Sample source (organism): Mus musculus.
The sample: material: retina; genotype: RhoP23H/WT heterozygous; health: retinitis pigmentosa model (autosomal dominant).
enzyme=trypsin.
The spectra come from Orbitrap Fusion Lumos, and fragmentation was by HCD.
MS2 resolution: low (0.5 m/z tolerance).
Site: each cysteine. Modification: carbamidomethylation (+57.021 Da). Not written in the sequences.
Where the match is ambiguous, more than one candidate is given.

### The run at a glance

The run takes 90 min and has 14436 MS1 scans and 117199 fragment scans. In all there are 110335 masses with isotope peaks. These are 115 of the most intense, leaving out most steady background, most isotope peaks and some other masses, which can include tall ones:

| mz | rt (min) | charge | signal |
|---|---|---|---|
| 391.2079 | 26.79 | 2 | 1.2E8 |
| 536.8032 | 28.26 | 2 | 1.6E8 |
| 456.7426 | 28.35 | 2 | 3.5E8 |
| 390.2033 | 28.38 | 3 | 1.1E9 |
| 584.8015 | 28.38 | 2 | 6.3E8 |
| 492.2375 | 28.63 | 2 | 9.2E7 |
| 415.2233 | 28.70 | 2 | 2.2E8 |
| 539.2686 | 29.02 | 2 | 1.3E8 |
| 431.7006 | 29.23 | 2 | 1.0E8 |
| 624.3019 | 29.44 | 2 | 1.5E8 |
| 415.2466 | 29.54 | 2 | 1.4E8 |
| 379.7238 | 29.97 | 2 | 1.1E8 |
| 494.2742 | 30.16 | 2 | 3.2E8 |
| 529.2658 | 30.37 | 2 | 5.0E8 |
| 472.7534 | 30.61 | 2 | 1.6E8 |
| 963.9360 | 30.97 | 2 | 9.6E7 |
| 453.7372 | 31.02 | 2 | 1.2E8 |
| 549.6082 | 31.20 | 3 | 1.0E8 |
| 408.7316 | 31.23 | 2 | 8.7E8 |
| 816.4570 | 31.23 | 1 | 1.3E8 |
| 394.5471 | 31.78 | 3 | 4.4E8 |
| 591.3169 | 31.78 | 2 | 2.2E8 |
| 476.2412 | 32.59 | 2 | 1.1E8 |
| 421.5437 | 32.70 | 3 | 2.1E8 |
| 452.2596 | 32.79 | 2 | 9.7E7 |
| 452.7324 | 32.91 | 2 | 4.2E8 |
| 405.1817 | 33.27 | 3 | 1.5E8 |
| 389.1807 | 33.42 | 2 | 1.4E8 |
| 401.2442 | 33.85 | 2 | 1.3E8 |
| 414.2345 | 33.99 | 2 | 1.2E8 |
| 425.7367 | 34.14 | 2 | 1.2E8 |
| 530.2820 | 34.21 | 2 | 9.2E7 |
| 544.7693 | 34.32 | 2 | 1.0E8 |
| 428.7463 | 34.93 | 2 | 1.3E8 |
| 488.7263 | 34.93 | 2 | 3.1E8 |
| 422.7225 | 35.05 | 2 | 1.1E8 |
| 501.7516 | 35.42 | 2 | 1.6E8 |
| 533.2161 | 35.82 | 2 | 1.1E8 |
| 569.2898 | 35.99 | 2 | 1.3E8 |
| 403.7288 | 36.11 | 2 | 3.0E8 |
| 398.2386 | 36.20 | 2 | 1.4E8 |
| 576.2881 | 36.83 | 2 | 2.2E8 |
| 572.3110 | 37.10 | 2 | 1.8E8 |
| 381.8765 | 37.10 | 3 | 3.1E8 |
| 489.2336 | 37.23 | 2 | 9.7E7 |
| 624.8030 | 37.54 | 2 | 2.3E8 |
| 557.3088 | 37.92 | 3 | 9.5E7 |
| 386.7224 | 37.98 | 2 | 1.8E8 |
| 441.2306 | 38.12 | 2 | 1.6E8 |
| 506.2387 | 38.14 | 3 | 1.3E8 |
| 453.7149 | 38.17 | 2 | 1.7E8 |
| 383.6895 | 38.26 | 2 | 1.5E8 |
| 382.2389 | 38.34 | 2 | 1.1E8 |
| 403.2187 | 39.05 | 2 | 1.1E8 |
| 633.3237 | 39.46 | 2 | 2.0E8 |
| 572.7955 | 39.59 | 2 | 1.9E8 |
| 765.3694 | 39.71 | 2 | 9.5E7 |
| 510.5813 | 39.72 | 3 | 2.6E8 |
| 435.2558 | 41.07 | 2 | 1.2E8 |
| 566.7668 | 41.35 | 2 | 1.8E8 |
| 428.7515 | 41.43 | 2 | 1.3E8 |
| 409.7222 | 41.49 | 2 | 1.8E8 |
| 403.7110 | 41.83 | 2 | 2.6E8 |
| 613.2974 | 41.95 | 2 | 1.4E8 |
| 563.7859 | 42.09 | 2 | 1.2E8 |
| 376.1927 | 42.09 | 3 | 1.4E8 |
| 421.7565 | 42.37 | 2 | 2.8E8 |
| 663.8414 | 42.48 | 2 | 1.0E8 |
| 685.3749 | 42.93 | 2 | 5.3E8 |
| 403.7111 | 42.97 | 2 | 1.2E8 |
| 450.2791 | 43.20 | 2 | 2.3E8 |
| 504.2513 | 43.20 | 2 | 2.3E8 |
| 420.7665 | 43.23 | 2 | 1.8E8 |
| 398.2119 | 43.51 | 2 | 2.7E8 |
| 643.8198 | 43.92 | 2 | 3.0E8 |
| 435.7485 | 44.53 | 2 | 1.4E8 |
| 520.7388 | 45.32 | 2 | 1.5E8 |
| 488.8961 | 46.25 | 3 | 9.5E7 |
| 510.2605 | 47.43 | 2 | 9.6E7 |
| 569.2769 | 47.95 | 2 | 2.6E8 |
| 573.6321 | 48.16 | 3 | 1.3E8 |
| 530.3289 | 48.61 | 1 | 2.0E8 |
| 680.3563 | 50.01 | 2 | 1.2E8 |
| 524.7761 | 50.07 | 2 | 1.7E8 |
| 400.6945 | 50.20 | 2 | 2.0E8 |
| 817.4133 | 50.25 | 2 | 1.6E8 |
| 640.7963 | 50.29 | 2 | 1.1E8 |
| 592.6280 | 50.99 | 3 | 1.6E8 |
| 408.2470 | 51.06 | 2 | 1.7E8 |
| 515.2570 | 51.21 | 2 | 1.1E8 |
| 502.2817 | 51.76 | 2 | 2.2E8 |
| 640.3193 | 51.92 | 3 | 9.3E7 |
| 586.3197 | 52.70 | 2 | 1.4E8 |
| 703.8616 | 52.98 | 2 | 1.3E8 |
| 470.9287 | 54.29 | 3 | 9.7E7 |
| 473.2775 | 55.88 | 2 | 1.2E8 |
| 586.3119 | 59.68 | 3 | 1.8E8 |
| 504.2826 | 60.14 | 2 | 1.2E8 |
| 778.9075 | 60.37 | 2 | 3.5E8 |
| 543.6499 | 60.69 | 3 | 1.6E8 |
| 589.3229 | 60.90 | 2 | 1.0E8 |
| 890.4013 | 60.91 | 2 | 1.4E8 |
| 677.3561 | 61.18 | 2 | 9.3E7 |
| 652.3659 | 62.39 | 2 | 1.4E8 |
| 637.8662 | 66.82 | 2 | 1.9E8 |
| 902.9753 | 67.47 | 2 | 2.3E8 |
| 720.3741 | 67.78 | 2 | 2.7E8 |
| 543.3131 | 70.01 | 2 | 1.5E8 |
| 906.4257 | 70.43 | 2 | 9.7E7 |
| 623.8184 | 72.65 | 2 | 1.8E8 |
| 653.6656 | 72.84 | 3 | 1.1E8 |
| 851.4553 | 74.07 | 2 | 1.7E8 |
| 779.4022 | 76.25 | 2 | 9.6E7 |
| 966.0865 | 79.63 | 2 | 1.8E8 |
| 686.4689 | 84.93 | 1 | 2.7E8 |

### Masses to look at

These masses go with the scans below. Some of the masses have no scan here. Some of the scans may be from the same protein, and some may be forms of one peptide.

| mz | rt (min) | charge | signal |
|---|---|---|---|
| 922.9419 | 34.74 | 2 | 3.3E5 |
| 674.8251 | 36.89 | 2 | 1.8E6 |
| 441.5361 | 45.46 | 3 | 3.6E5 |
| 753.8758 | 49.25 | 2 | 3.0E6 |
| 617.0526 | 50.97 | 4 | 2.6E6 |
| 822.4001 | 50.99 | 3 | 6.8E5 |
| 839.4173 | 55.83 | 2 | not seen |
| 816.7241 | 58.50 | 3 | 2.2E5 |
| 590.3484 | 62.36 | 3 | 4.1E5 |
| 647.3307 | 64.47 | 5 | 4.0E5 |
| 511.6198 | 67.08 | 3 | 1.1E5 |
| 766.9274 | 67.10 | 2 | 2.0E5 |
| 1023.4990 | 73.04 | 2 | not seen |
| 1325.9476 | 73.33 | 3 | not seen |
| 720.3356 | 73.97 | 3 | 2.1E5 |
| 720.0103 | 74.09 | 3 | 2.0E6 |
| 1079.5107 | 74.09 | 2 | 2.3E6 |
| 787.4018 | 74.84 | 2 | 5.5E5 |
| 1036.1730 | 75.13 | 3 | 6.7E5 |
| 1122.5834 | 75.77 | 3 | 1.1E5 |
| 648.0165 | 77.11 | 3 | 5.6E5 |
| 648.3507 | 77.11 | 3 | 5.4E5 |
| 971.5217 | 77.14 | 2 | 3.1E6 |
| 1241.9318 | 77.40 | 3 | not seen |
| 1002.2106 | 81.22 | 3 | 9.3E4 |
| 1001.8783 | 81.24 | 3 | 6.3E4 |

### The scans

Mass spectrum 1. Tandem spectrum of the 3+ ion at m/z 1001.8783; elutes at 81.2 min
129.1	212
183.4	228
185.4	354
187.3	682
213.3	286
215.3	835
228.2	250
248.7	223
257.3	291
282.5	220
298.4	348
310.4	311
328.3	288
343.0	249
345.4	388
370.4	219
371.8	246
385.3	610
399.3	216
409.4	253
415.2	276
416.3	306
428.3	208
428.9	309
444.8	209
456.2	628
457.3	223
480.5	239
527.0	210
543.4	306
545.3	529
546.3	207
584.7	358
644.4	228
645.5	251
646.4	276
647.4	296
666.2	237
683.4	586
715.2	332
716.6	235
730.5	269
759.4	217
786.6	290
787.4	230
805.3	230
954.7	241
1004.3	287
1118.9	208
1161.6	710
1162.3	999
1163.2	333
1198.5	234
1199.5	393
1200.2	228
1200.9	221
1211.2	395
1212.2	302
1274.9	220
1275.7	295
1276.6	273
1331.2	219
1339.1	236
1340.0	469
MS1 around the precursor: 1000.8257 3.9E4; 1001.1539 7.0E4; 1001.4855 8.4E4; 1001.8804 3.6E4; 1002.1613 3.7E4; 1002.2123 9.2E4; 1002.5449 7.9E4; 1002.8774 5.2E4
Annotation: y1-H2O+ 129.1, a2+ 187.3, b2+ 215.3, b3+ 328.3, b4+ 385.3, a5+ 428.3, b5+ 456.2, b5+ isotope 457.3, y6+ 646.4, b7+ 683.4, y22++ 1161.6, y24++ 1274.9, y26++ 1339.1
Interpretation: DVLGAQVSEVVPLPEHGVSVVFVNLGNTK
Posterior probability: 90%
Close rivals: nothing close
Protein: Methylmalonyl-CoA epimerase, mitochondrial (Mcee, Q9D1I5)

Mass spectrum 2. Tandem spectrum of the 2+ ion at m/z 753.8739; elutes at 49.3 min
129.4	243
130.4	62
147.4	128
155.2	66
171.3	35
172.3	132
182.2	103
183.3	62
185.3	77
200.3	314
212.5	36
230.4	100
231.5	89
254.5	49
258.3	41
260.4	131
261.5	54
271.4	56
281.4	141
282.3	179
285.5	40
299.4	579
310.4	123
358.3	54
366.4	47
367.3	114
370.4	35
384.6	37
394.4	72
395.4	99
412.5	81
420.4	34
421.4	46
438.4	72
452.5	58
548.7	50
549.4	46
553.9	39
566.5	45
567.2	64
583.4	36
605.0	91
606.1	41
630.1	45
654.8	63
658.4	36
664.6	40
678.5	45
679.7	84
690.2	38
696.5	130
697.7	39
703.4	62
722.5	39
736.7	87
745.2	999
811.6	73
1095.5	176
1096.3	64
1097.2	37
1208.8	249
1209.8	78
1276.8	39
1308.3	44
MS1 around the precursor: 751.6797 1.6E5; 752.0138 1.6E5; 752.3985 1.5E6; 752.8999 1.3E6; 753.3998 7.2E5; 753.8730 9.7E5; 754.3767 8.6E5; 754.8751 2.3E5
Annotation: y1-H2O+ 129.4, y1+ 147.4, a2+ 172.3, b2-H2O+ 182.2, b2+ 200.3, a3+ 271.4, b3-H2O+ 281.4, b3-NH3+ 282.3, b3+ 299.4, y2+ 310.4, a4+ 384.6, b4-H2O+ 394.4, b4-NH3+ 395.4, b4+ 412.5, y3-H2O+ 420.4, y3-NH3+ 421.4, y3+ 438.4, b5-NH3+ 452.5, y9++ 548.7, y4-H2O+ 549.4, b6-NH3+ 566.5, b6+ 583.4, y10++ 605.0, b7-NH3+ or y5-NH3+ 679.7, y12++ 690.2, y5+ or b7+ 696.5, precursor-H2O++ 745.2, y9+ 1095.5, y10+ 1208.8, y10+ isotope 1209.8
Interpretation: QAVIGNLDEEQYK
Posterior probability: 99%
Close rivals: nothing close
Protein: Uncharacterized protein KIAA0513 (Kiaa0513, Q8R0A7)

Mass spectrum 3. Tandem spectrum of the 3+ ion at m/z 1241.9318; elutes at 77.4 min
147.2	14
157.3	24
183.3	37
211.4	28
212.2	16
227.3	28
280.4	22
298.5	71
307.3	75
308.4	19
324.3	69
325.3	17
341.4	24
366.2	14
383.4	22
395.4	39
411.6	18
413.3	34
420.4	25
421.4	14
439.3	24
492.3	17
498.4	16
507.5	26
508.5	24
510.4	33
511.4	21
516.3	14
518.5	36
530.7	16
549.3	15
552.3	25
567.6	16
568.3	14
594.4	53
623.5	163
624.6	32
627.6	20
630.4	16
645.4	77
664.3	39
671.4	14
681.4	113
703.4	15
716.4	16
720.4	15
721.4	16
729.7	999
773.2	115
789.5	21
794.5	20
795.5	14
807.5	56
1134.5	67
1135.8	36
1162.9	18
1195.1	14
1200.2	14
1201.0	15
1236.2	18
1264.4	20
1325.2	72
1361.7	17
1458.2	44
Annotation: y2+ 307.3, y6++ 341.4, y3+ 420.4, y4+ 507.5, b5+ 510.4, y5+ 594.4, b6+ 623.5, b6+ isotope 624.6, y6+ 681.4, y13++ 729.7, y14++ 773.2, b8-H2O+ 789.5, b8+ 807.5
Interpretation: APMPLLPSPPPPEPESSEDPISPPEPQDLSSSICK at M+1
Posterior probability: 55%
Close rivals: APMPLLPSPPPPEPESSEDPISPPEPQ[Deamidated]DLSSSICK (prob. 30%)
The extra dalton could be deamidation or an isotope peak.
Protein: Methyl-CpG-binding protein 2 (Mecp2, Q9Z2D6)

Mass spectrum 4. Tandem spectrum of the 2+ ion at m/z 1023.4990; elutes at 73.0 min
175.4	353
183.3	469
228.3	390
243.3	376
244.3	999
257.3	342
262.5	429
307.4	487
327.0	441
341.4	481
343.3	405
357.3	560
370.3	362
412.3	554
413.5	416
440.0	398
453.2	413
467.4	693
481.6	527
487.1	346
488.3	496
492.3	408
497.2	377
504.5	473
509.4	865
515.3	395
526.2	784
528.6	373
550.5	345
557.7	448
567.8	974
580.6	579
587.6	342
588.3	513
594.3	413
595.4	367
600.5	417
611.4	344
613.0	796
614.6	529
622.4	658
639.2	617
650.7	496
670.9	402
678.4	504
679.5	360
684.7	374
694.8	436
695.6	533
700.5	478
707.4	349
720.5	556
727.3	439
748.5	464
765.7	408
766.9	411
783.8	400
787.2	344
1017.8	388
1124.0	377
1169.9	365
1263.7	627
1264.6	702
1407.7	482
Annotation: y2+ 307.4, b4+ 412.3, y3+ 467.4, b5-NH3+ 509.4, y4+ 580.6, y5+ 695.6, y10+ 1263.7, y12+ 1407.7
Interpretation: IGIQNLGSPLWGDDICCK
Posterior probability: 90%
Close rivals: nothing close
Protein: Elongator complex protein 4 (Elp4, Q9ER73)

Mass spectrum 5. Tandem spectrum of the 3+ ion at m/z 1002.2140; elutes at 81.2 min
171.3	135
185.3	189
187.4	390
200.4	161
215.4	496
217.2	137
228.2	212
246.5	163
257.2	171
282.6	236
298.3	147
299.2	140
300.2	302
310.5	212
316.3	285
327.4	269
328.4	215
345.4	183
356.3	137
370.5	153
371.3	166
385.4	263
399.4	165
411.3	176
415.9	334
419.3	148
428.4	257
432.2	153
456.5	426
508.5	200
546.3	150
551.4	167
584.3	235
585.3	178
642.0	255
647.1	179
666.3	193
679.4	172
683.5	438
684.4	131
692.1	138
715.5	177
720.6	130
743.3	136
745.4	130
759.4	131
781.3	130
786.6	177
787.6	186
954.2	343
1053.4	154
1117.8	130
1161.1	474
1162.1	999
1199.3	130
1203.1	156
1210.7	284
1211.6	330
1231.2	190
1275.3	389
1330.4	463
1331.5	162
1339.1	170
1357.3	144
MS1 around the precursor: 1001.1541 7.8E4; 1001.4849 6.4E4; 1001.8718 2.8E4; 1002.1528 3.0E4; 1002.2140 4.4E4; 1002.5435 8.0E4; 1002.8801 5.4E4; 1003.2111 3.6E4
Annotation: a2+ 187.4, b2+ 215.4, a3+ 300.2, y3-NH3+ 345.4, b4+ 385.4, y4+ 419.3, b5+ 456.5, b6+ 584.3, b7+ 683.5, b7+ isotope 684.4, y7+ 745.4, y18++ 954.2, y20++ 1053.4, y21++ 1117.8, y22++ 1161.1, y23++ 1210.7, y26++ 1339.1
Interpretation: DVLGAQVSEVVPLPEHGVSVVFVNLGNTK at M+1
Posterior probability: 60%
Close rivals: DVLGAQ[Deamidated]VSEVVPLPEHGVSVVFVNLGNTK (prob. 10%)
Protein: Methylmalonyl-CoA epimerase, mitochondrial (Mcee, Q9D1I5), if the peptide is right

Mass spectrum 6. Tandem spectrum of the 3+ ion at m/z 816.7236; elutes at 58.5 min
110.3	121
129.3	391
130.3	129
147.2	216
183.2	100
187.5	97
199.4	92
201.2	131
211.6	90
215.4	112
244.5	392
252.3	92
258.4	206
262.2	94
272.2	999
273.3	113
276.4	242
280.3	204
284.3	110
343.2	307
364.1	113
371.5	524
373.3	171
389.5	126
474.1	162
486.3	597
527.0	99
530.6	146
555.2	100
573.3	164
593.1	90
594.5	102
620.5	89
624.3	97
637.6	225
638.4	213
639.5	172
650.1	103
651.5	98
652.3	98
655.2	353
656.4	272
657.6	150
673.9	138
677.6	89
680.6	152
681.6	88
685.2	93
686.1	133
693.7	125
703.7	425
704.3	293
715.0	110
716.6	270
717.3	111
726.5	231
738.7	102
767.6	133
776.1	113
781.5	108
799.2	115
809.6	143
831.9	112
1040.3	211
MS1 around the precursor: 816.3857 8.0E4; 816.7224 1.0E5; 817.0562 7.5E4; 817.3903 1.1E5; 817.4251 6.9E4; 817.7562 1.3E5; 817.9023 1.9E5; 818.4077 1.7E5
Annotation: imm H 110.3, y1-H2O+ 129.3, y1+ 147.2, b2+ 272.2, y2+ 276.4, a3+ 343.2, y3+ 389.5, y8++ 474.1, b4+ 486.3, y9++ 530.6, b5+ 573.3, y10++ 594.5, y5+ 637.6, y17+++ 655.2, y12++ 716.6, y6+ 738.7, y7+ 809.6, y14++ 831.9
Interpretation: [Gln->pyro-Glu]-QCVDSTLTEEDKIHATTFIEK
Posterior probability: 99%
Close rivals: nothing close
Protein: ABPA20 (Scgb1b20, E9PWZ2)

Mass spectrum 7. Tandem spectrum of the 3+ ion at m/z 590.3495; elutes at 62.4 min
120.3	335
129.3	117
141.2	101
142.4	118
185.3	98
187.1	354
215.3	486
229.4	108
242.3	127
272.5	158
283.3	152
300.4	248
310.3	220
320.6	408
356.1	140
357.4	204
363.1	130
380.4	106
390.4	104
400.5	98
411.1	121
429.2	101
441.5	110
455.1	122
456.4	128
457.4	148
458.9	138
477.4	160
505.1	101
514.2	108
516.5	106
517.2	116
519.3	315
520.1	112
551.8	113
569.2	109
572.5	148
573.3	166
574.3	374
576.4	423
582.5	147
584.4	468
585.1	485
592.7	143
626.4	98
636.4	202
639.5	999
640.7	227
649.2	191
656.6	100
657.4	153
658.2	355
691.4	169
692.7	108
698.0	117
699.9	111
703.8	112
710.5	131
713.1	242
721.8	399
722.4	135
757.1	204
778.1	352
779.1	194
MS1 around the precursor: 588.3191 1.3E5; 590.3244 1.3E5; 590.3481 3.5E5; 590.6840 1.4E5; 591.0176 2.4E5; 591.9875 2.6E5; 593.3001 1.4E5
Annotation: imm F 120.3, a2+ 187.1, b2+ 215.3, y2-H2O+ 242.3, a3+ 300.4, b3-H2O+ 310.3, y6++ 320.6, y3+ 357.4, b4+ 456.4, y14+++ 519.3, y10++ 572.5, precursor-H2O+++ 584.4, b6+ 626.4, y6+ 639.5, y6+ isotope 640.7, y7+ 710.5, y13++ 721.8, y14++ 778.1
Interpretation: LTIQGLK[Carbamyl]DFAPGKPLK
Posterior probability: 90%
Close rivals: nothing close
Protein: Aconitate hydratase, mitochondrial (Aco2, Q99KI0)

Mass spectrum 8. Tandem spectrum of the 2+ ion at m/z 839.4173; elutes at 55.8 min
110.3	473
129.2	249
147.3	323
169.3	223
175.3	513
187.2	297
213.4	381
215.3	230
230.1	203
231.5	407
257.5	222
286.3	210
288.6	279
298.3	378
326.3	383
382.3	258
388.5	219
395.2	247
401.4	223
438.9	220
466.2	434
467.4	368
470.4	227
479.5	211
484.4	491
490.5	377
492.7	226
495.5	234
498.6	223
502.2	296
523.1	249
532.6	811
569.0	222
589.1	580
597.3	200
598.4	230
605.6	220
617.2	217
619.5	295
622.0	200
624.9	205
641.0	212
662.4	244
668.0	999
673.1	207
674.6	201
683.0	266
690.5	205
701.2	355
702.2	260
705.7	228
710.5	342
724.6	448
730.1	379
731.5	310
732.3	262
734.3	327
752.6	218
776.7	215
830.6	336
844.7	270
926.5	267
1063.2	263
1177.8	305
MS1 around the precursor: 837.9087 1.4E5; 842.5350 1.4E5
Annotation: imm H 110.3, y1+ 175.3, b2-H2O+ 213.4, b3-H2O+ 326.3, b5-H2O+ 484.4, y4+ 490.5, b5+ 502.2, y8++ 532.6, y9++ 589.1, b6-H2O+ 597.3, y5+ 619.5, y11++ 668.0, y12++ 724.6, b7+ 752.6, precursor-H2O++ 830.6, y7+ 926.5
Interpretation: ETISALHFCETLTR
Posterior probability: 99%
Close rivals: nothing close
Protein: Syntaxin-binding protein 5 (Stxbp5, Q8K400)

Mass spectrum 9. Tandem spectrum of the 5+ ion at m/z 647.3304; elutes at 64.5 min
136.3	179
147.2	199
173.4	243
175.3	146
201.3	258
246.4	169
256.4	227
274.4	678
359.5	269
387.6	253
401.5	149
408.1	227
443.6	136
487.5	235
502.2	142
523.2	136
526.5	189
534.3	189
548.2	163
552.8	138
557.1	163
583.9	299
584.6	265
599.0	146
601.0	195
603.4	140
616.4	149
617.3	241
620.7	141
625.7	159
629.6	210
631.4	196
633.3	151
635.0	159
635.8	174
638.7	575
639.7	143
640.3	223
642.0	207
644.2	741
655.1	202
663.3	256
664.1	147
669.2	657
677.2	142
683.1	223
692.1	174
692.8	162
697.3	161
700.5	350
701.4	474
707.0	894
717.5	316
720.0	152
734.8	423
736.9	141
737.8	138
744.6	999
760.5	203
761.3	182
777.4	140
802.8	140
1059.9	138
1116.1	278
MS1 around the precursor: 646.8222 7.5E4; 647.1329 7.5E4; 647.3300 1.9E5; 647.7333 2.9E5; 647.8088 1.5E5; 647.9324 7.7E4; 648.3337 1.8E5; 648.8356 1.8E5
Annotation: imm Y 136.3, y1+ 147.2, b2+ 173.4, y6++ 359.5, y4+ 487.5, y9++ 502.2, y5+ 616.4, b12++ 677.2, y6+ 717.5, b13++ 734.8
Interpretation: TAVIDHHNYDVSDLGQHTLIVADTENLLK at M+1
Posterior probability: 60%
Close rivals: TAVIDHHN[Deamidated]YDVSDLGQHTLIVADTENLLK (prob. 10%); TAVIDHHNYDVSDLGQ[Deamidated]HTLIVADTENLLK (prob. 10%)
Protein: Dolichyl-diphosphooligosaccharide--protein glycosyltransferase 48 kDa subunit (Ddost, O54734)

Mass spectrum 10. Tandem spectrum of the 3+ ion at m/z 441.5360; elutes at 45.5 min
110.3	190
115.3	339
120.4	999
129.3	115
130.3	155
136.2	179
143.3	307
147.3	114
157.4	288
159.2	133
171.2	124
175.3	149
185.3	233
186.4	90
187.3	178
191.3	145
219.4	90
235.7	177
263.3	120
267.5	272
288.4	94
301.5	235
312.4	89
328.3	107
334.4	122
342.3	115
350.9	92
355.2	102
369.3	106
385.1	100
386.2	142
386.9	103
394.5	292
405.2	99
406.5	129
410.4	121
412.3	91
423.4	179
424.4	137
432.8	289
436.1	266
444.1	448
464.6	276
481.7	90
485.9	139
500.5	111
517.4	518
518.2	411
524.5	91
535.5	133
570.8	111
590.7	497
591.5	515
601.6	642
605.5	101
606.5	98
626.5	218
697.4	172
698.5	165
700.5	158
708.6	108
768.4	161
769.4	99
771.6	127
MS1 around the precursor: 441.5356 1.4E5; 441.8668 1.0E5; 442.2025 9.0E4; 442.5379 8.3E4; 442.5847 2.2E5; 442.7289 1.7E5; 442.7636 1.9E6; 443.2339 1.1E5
Annotation: imm H 110.3, a2+ 115.3, imm F 120.4, b2+ 143.3, y1-H2O+ 157.4, y1+ 175.3, b6++ 312.4, y5++ 350.9, y7++ 444.1, y3+ 464.6, y8++ 517.4, y9++ 590.7, y4+ 601.6, y10++ 626.5, y5+ 700.5, y6+ 771.6
Interpretation: AAFFDAVHCER
Posterior probability: 99%
Close rivals: nothing close
Protein: Uncharacterized protein KIAA0513 (Kiaa0513, Q8R0A7)

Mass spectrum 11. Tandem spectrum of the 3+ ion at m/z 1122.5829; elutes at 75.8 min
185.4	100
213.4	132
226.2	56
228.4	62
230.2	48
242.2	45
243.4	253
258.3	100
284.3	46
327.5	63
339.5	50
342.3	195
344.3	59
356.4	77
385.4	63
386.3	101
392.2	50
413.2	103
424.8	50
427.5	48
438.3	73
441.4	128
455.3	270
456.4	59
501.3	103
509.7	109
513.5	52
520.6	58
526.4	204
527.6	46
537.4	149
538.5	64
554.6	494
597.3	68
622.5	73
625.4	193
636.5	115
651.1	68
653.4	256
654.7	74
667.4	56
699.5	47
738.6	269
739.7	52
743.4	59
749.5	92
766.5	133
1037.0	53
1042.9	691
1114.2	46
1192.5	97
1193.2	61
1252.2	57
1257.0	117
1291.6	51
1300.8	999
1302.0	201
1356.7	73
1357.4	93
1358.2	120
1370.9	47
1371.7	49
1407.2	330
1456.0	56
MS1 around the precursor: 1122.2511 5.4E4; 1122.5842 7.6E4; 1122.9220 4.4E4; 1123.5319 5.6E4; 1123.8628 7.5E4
Annotation: y3+ 385.4, b4-NH3+ 438.3, b4+ 455.3, b4+ isotope 456.4, y4+ 513.5, a5+ 526.4, b5-NH3+ 537.4, b5-NH3+ isotope 538.5, y5-NH3+ or a6+ 625.4, b6-NH3+ 636.5, b6+ 653.4, y6+ 699.5, a7+ 738.6, b7-NH3+ 749.5, b7+ 766.5, y26++ 1356.7, y28++ 1456.0
Interpretation: VLNQVVLPGEELVLPDHEDVDGLGGAGEQPLR at M+1
Posterior probability: 35%
Close rivals: nothing close
Protein: Exosome complex component RRP40 (Exosc3, Q7TQK4), if the peptide is right

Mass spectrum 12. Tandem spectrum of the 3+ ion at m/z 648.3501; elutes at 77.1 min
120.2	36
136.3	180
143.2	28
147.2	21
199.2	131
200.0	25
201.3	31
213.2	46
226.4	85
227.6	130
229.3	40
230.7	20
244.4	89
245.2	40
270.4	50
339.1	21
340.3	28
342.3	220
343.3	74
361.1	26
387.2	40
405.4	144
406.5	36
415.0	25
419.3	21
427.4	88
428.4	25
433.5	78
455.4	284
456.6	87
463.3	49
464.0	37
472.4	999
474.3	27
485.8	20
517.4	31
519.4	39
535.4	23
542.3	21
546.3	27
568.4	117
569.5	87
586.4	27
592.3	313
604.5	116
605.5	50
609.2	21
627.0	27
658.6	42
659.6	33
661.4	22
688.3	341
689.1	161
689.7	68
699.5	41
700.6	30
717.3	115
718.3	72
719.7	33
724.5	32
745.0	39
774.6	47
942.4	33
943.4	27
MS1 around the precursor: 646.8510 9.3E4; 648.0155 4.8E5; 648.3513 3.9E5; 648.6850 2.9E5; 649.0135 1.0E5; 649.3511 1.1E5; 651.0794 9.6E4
Annotation: imm Y 136.3, y1+ 147.2, a2+ 199.2, y2-H2O+ 226.4, y2+ 244.4, b3+ 342.3, a4+ 427.4, b4+ 455.4, b4+ isotope 456.6, y8++ 472.4, y4+ 517.4, b5+ 568.4, y5+ 604.5, y5+ isotope 605.5, y12++ 688.3, y6-H2O+ 699.5, y6+ 717.3, y13++ 745.0
Interpretation: IIDLIPDGYPQ[Deamidated]ISCLPK
Posterior probability: 55%
Close rivals: IIDLIPDGYPQISCLPK at M+1 (prob. 35%)
The extra dalton could be deamidation or an isotope peak.
Protein: Sodium/potassium-transporting ATPase subunit beta-3 (Atp1b3, P97370)

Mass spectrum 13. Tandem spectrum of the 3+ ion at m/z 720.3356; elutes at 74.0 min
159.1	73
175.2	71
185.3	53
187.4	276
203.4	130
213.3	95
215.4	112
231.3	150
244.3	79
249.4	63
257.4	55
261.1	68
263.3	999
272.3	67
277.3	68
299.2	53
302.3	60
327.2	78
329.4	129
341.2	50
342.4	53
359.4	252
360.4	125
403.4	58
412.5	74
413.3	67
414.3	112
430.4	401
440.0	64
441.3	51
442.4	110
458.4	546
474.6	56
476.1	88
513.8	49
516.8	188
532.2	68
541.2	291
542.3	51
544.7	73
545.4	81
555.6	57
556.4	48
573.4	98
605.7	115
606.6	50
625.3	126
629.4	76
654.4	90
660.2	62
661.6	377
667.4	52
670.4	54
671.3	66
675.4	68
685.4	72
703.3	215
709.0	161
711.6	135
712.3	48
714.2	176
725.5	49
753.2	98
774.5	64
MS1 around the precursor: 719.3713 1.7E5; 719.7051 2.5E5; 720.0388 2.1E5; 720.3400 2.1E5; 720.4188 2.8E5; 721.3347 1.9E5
Annotation: y1+ 175.2, a2+ 187.4, b2+ 215.4, a3+ 244.3, b4+ 329.4, b5+ 442.4, y3-H2O+ 458.4, y10++ 625.3, b7+ 654.4, y5+ 661.6, y12-H2O++ 709.0, y6+ 774.5
Interpretation: DVGGIVLAN[Deamidated]ACGPCIGQWDR
Posterior probability: 65%
Close rivals: DVGGIVLANACGPCIGQ[Deamidated]WDR (prob. 5%)
The fragments leave the site open.
Protein: Aconitate hydratase, mitochondrial (Aco2, Q99KI0), if the peptide is right

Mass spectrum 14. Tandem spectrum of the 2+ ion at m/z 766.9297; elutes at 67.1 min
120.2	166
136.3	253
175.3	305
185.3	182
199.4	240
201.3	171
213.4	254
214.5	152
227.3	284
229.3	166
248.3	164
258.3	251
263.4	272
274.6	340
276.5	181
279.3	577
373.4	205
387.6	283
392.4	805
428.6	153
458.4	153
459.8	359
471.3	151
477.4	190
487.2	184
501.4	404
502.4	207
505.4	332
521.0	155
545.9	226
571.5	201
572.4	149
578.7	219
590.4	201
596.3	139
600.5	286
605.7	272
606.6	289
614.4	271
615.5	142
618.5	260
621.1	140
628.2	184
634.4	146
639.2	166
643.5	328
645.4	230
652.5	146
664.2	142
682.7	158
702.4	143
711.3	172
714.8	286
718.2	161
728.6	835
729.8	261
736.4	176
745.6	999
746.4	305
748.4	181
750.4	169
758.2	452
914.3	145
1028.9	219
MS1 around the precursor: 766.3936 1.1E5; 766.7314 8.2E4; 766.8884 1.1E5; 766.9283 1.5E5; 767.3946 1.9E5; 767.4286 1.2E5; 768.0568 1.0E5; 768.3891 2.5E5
Annotation: y1+ 175.3, y2+ 274.6, b2+ 279.3, y3+ 387.6, b3+ 392.4, a4+ 477.4, y4+ 501.4, b4+ 505.4, y9++ 571.5, a5+ 606.6, y5+ 614.4, y5+ isotope 615.5, y10++ 628.2, b5+ 634.4, y6+ 728.6, precursor-H2O++ 758.2, y8+ 1028.9
Interpretation: YDLLEK[Carbamyl]NINIVR
Posterior probability: 90%
Close rivals: nothing close
Protein: Aconitate hydratase, mitochondrial (Aco2, Q99KI0)

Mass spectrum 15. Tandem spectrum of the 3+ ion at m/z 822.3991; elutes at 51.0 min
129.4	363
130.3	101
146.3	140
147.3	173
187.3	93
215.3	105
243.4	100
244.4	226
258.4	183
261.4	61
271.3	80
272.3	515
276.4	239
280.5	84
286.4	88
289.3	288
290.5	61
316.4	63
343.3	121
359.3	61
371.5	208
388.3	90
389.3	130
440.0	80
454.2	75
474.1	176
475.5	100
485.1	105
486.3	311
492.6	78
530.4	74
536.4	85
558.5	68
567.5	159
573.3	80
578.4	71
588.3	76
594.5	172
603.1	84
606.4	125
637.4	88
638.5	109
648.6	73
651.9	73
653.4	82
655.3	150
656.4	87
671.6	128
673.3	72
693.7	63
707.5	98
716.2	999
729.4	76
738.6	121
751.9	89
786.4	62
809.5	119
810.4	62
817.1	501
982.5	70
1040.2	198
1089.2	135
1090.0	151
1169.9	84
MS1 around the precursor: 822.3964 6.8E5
Against scan 6, the neutral mass is about 17.03 Da heavier. The peaks in common include scan 6's y5+, y6+, y7+, y8++, y9++, y10++, y12++ and y17+++. Moved by the same mass: that scan's b2+ to 289.3.
Annotation: y1-H2O+ 129.4, y1+ 147.3, y2-H2O+ 258.4, a2+ 261.4, b2-H2O+ 271.3, b2-NH3+ 272.3, y2+ 276.4, b2+ 289.3, b3+ 388.3, y3+ 389.3, y8++ 474.1, b4-NH3+ 486.3, y9++ 530.4, y4+ 536.4, b5-NH3+ or b10-H2O++ 573.3, y10++ 594.5, y5+ 637.4, y11++ 651.9, y17+++ 655.3, b6-H2O+ 673.3, y18+++ 693.7, y12-H2O++ 707.5, y12++ 716.2, y6+ 738.6, b7-H2O+ 786.4, y7+ 809.5, y7+ isotope 810.4, y17++ 982.5, y19++ 1089.2
Interpretation: QCVDSTLTEEDKIHATTFIEK
Posterior probability: 99%
Close rivals: nothing close
Protein: ABPA20 (Scgb1b20, E9PWZ2)

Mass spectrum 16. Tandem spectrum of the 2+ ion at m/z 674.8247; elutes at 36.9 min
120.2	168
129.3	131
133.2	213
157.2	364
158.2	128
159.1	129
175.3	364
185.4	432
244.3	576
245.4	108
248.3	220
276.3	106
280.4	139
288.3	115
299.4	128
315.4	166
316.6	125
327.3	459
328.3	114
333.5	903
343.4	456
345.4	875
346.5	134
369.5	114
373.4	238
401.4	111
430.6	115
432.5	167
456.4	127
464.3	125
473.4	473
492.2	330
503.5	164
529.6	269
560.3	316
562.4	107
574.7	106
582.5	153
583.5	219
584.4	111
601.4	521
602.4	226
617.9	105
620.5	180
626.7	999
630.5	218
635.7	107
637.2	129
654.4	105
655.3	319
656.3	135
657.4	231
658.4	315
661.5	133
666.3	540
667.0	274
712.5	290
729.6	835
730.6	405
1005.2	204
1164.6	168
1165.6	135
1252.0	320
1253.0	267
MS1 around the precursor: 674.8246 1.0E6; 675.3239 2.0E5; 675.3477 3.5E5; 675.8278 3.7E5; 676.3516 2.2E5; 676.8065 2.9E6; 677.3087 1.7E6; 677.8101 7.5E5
Annotation: imm F 120.2, a2+ 157.2, y1+ 175.3, b2+ 185.4, y2+ 288.3, b3-H2O+ or y3-H2O+ 327.3, y3+ or b3+ 345.4, y4-NH3+ 456.4, a4+ 464.3, y4+ 473.4, b4+ 492.2, y5+ 601.4, b5+ 620.5, y10++ 626.7, precursor-H2O++ 666.3, y6+ 729.6, y6+ isotope 730.6, y9+ 1164.6, y9+ isotope 1165.6, y10+ 1252.0, y10+ isotope 1253.0
Interpretation: PSCFQQQQGLR
Posterior probability: 99%
Close rivals: nothing close
Protein: Phosphoribosylformylglycinamidine synthase (Pfas, Q5SUR0)

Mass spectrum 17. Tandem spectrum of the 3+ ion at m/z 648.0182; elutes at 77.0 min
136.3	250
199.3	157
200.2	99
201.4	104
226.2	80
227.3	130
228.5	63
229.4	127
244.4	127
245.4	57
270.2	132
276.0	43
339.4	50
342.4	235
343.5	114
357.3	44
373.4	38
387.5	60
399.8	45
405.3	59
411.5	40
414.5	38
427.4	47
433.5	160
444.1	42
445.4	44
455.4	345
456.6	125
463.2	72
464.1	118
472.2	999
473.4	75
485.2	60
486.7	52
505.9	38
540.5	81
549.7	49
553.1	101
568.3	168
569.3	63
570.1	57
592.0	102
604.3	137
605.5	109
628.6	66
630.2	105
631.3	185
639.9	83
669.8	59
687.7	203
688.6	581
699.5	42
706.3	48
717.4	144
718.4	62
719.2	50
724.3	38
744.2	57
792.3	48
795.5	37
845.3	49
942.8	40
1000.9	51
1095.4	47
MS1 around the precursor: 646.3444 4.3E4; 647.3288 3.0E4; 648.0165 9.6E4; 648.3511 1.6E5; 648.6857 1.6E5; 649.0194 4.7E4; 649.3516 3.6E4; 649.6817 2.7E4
Annotation: imm Y 136.3, a2+ 199.3, y2-H2O+ 226.2, b2+ 227.3, y2+ 244.4, y3-H2O+ 339.4, b3+ 342.4, y3+ 357.3, b4+ 455.4, b4+ isotope 456.6, y8++ 472.2, b10-H2O++ or a5+ 540.5, b5+ 568.3, b5+ isotope 569.3, y5+ 604.3, y12++ 687.7, y6-H2O+ 699.5, y6+ 717.4, y6+ isotope 718.4, y8+ 942.8
Interpretation: IIDLIPDGYPQISCLPK
Posterior probability: 99%
Close rivals: nothing close
Protein: Sodium/potassium-transporting ATPase subunit beta-3 (Atp1b3, P97370)

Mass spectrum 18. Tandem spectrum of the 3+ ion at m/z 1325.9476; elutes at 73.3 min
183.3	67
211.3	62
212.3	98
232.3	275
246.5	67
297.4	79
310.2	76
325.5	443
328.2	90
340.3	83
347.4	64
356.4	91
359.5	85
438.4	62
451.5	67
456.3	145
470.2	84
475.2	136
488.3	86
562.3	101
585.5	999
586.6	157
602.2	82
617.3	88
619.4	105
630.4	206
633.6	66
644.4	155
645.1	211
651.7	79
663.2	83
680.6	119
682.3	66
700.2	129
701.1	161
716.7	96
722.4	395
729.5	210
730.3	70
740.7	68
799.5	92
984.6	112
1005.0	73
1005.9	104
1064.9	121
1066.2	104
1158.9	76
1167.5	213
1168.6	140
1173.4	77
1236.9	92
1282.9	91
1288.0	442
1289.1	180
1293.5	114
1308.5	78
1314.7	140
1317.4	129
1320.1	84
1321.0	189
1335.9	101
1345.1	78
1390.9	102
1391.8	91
Annotation: y2+ 232.3, y3+ 347.4, y4+ 475.2, y5+ 562.3, y13++ 644.4, y15++ 716.7, y6+ 722.4, y20++ 984.6, b18++ 1005.0, y21++ 1066.2, b21++ 1167.5, y13+ 1288.0, y13+ isotope 1289.1, precursor-H2O+++ 1320.1, b25++ 1345.1, b13+ 1390.9, b13+ isotope 1391.8
Interpretation: GLVPLHWADDDGNPTEQYPLNPN[Deamidated]GSPGGIAGICSQDGR
Posterior probability: 45%
Close rivals: GLVPLHWADDDGNPTEQYPLN[Deamidated]PNGSPGGIAGICSQDGR (prob. 25%)
The fragments leave the site open.
Protein: Phosphoribosylformylglycinamidine synthase (Pfas, Q5SUR0), if the peptide is right

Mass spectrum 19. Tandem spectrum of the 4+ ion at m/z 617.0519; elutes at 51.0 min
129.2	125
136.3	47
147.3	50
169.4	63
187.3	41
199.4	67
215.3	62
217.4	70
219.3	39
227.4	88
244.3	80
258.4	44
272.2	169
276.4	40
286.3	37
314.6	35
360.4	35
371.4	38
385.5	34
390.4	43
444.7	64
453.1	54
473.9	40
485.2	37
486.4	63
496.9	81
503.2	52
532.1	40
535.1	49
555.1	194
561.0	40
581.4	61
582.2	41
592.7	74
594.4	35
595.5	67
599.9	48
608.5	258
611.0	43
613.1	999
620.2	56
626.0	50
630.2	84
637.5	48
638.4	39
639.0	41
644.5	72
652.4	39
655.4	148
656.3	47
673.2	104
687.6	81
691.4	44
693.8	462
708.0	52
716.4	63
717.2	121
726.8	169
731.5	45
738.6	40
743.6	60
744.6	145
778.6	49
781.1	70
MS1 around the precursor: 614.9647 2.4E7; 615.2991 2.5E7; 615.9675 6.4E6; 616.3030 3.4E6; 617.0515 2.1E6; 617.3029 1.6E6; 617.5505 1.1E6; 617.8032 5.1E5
Annotation: y1-H2O+ 129.2, b4+ 503.2, y17+++ 655.4, b6-H2O+ 673.2, b6+ 691.4, y18+++ 693.8, y19+++ 726.8
Interpretation: QCVDSTLTEEDKIHATTFIEK
Posterior probability: 99%
Close rivals: nothing close
Protein: ABPA20 (Scgb1b20, E9PWZ2)

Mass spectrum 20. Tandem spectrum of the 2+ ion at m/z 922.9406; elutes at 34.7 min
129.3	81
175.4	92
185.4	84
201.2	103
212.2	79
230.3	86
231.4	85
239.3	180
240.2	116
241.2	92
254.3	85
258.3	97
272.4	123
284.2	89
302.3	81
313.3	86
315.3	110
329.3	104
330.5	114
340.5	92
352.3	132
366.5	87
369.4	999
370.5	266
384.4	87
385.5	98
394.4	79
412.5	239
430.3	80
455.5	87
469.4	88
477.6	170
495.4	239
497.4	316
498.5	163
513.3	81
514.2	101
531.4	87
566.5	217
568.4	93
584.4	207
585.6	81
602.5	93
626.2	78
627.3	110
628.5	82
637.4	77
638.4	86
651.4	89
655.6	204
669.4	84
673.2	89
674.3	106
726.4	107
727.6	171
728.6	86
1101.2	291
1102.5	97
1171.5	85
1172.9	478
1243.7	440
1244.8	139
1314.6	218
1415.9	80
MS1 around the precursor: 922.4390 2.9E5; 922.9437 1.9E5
Annotation: y1+ 175.4, b2+ 201.2, b3-H2O+ or y2-H2O+ 254.3, y2+ or b3+ 272.4, b4+ 329.3, y3-NH3+ 352.3, y3+ 369.4, y3+ isotope 370.5, b5-H2O+ 412.5, b5+ 430.3, b6-H2O+ 513.3, b6+ 531.4, b7-H2O+ 584.4, b7+ 602.5, y5+ 627.3, b8-H2O+ 655.6, b9-H2O+ 726.4, y12+ 1172.9, y13+ 1243.7, y13+ isotope 1244.8, y14+ 1314.6, y15+ 1415.9
Interpretation: EAAGTTAAAGTGGTTEQ[Deamidated]PPR
Posterior probability: 90%
Close rivals: nothing close
Protein: U4/U6.U5 tri-snRNP-associated protein 1 (Sart1, Q9Z315)

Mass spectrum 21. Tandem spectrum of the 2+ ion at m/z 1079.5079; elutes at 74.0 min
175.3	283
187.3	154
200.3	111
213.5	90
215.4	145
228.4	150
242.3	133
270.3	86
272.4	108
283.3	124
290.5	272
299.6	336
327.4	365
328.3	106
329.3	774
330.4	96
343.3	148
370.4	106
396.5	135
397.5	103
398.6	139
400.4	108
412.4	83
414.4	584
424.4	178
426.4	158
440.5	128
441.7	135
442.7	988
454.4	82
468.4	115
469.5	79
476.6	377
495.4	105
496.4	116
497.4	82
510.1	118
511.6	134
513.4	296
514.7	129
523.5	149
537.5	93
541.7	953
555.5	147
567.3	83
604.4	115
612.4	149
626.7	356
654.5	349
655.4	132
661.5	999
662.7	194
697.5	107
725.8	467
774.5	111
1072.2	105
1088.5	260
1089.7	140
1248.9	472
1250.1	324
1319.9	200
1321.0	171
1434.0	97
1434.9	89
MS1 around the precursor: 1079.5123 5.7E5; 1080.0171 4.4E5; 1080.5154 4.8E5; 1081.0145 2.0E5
Annotation: y1+ 175.3, a2+ 187.3, b2+ 215.4, b3+ 272.4, y2+ 290.5, b4+ 329.3, a5+ 414.4, b5-H2O+ 424.4, b5+ 442.7, y3+ 476.6, b6-H2O+ 523.5, b6+ 541.7, y4+ 604.4, a7+ 626.7, b7+ 654.5, b7+ isotope 655.4, y5+ 661.5, y5+ isotope 662.7, b8+ 725.8, y6+ 774.5, y9+ 1088.5, y9+ isotope 1089.7, y10+ 1248.9, y11+ 1319.9, y11+ isotope 1321.0, y12+ 1434.0, y12+ isotope 1434.9
Interpretation: DVGGIVLANACGPCIGQWDR
Posterior probability: 99%
Close rivals: nothing close
Protein: Aconitate hydratase, mitochondrial (Aco2, Q99KI0)

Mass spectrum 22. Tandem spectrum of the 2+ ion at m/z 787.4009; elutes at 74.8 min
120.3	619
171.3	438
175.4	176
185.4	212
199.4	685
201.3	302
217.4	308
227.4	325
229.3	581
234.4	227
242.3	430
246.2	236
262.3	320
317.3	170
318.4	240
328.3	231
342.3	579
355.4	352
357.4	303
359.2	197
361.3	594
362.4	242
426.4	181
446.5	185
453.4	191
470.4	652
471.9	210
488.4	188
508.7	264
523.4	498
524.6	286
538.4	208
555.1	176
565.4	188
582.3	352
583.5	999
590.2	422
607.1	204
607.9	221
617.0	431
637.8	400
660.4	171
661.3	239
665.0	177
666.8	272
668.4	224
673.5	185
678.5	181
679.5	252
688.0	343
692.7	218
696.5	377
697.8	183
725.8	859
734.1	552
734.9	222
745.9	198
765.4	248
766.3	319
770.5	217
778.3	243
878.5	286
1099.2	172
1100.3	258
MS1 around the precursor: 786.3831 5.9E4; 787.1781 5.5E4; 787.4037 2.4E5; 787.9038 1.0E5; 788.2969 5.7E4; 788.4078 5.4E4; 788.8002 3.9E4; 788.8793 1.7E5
Annotation: y1+ 175.4, a2+ 201.3, b2+ 229.3, y2+ 246.2, y3+ 317.3, b3+ 342.3, b4-NH3+ 453.4, b4+ 470.4, b5-H2O+ 565.4, b5+ 583.5, y11++ 617.0, y12++ 673.5, b6-H2O+ 678.5, b6-NH3+ 679.5, b6+ 696.5, y8+ 878.5
Interpretation: DLLQLLGSCQEAAR
Posterior probability: 99%
Close rivals: nothing close
Protein: UMP-CMP kinase 2, mitochondrial (Cmpk2, Q3U5Q7)

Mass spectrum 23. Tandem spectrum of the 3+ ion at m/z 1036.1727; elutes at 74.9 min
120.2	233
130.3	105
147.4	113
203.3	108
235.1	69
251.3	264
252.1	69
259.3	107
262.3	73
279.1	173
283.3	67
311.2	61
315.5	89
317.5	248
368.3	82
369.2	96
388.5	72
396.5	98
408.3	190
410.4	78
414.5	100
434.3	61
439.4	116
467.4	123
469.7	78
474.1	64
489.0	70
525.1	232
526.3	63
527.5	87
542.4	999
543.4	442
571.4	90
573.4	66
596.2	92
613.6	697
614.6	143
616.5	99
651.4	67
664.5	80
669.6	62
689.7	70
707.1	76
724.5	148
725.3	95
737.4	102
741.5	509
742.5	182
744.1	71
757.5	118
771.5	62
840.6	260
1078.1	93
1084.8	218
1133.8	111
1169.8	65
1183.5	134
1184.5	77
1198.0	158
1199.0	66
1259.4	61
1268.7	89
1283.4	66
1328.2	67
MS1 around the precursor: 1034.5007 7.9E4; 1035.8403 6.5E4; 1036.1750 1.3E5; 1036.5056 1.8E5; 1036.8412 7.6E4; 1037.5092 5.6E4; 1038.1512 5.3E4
Annotation: imm F 120.2, y1-NH3+ 130.3, y1+ 147.4, a2+ 251.3, b2+ 279.1, y3+ 317.5, b3+ 408.3, y5+ 542.4, y5+ isotope 543.4, b4+ 571.4, y6+ 613.6, y6+ isotope 614.6, b12++ or y7-NH3+ 724.5, y7+ 741.5, y7+ isotope 742.5, y8+ 840.6, b20++ 1133.8, b21++ 1183.5, y11+ 1198.0, y11+ isotope 1199.0, y24-H2O++ 1259.4
Interpretation: FMEYPHFPPLSTFGGAEEEVVQAPQGIK at M+1
Posterior probability: 75%
Close rivals: nothing close
Protein: LBH domain containing 1 (Lbhd1, A0A087WPA0), if the peptide is right

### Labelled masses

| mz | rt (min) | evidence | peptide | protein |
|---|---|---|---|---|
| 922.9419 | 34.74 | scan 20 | EAAGTTAAAGTGGTTEQ[Deamidated]PPR | Sart1 |
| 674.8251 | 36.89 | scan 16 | PSCFQQQQGLR | Pfas |
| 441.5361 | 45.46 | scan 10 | AAFFDAVHCER | Kiaa0513 |
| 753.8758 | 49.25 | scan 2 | QAVIGNLDEEQYK | Kiaa0513 |
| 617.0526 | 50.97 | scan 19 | QCVDSTLTEEDKIHATTFIEK | Scgb1b20 |
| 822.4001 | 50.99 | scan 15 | QCVDSTLTEEDKIHATTFIEK | Scgb1b20 |
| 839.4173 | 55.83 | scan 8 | ETISALHFCETLTR | Stxbp5 |
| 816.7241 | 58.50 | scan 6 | [Gln->pyro-Glu]-QCVDSTLTEEDKIHATTFIEK | Scgb1b20 |
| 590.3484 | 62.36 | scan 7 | LTIQGLK[Carbamyl]DFAPGKPLK | Aco2 |
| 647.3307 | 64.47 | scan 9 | TAVIDHHNYDVSDLGQHTLIVADTENLLK at M+1 (modification uncertain) | Ddost |
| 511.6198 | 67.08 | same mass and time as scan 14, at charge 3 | YDLLEK[Carbamyl]NINIVR | Aco2 |
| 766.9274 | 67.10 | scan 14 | YDLLEK[Carbamyl]NINIVR | Aco2 |
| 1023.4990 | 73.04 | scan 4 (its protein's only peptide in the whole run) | IGIQNLGSPLWGDDICCK | Elp4 (rests on one peptide) |
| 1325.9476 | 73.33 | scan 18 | GLVPLHWADDDGNPTEQYPLNPN[Deamidated]GSPGGIAGICSQDGR (only a guess) | Pfas, if the peptide is right |
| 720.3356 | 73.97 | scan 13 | DVGGIVLAN[Deamidated]ACGPCIGQWDR (uncertain) | Aco2, if the peptide is right |
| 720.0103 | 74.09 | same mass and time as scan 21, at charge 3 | DVGGIVLANACGPCIGQWDR | Aco2 |
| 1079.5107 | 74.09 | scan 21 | DVGGIVLANACGPCIGQWDR | Aco2 |
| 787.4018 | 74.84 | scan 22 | DLLQLLGSCQEAAR | Cmpk2 |
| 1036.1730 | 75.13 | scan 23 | FMEYPHFPPLSTFGGAEEEVVQAPQGIK at M+1 (uncertain) | Lbhd1, if the peptide is right |
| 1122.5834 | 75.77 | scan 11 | VLNQVVLPGEELVLPDHEDVDGLGGAGEQPLR at M+1 (only a guess) | Exosc3, if the peptide is right |
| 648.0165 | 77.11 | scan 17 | IIDLIPDGYPQISCLPK | Atp1b3 |
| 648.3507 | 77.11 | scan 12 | IIDLIPDGYPQ[Deamidated]ISCLPK (uncertain) | Atp1b3 |
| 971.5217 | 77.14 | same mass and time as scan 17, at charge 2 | IIDLIPDGYPQISCLPK | Atp1b3 |
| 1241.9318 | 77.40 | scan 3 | APMPLLPSPPPPEPESSEDPISPPEPQDLSSSICK at M+1 (uncertain) | Mecp2 |
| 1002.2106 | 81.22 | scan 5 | DVLGAQVSEVVPLPEHGVSVVFVNLGNTK at M+1 (uncertain) | Mcee, if the peptide is right |
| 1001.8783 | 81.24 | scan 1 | DVLGAQVSEVVPLPEHGVSVVFVNLGNTK | Mcee |

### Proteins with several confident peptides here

- Scans 2 and 10: 2 peptides of Uncharacterized protein KIAA0513 (Kiaa0513, Q8R0A7). These scans cover residues 305-315 and 383-395 of its 407 residues.
- Scans 7, 14 and 21: 3 peptides of Aconitate hydratase, mitochondrial (Aco2, Q99KI0). These scans cover residues 45-56, 438-457 and 724-739 of its 780 residues. Scan 13 may belong here too.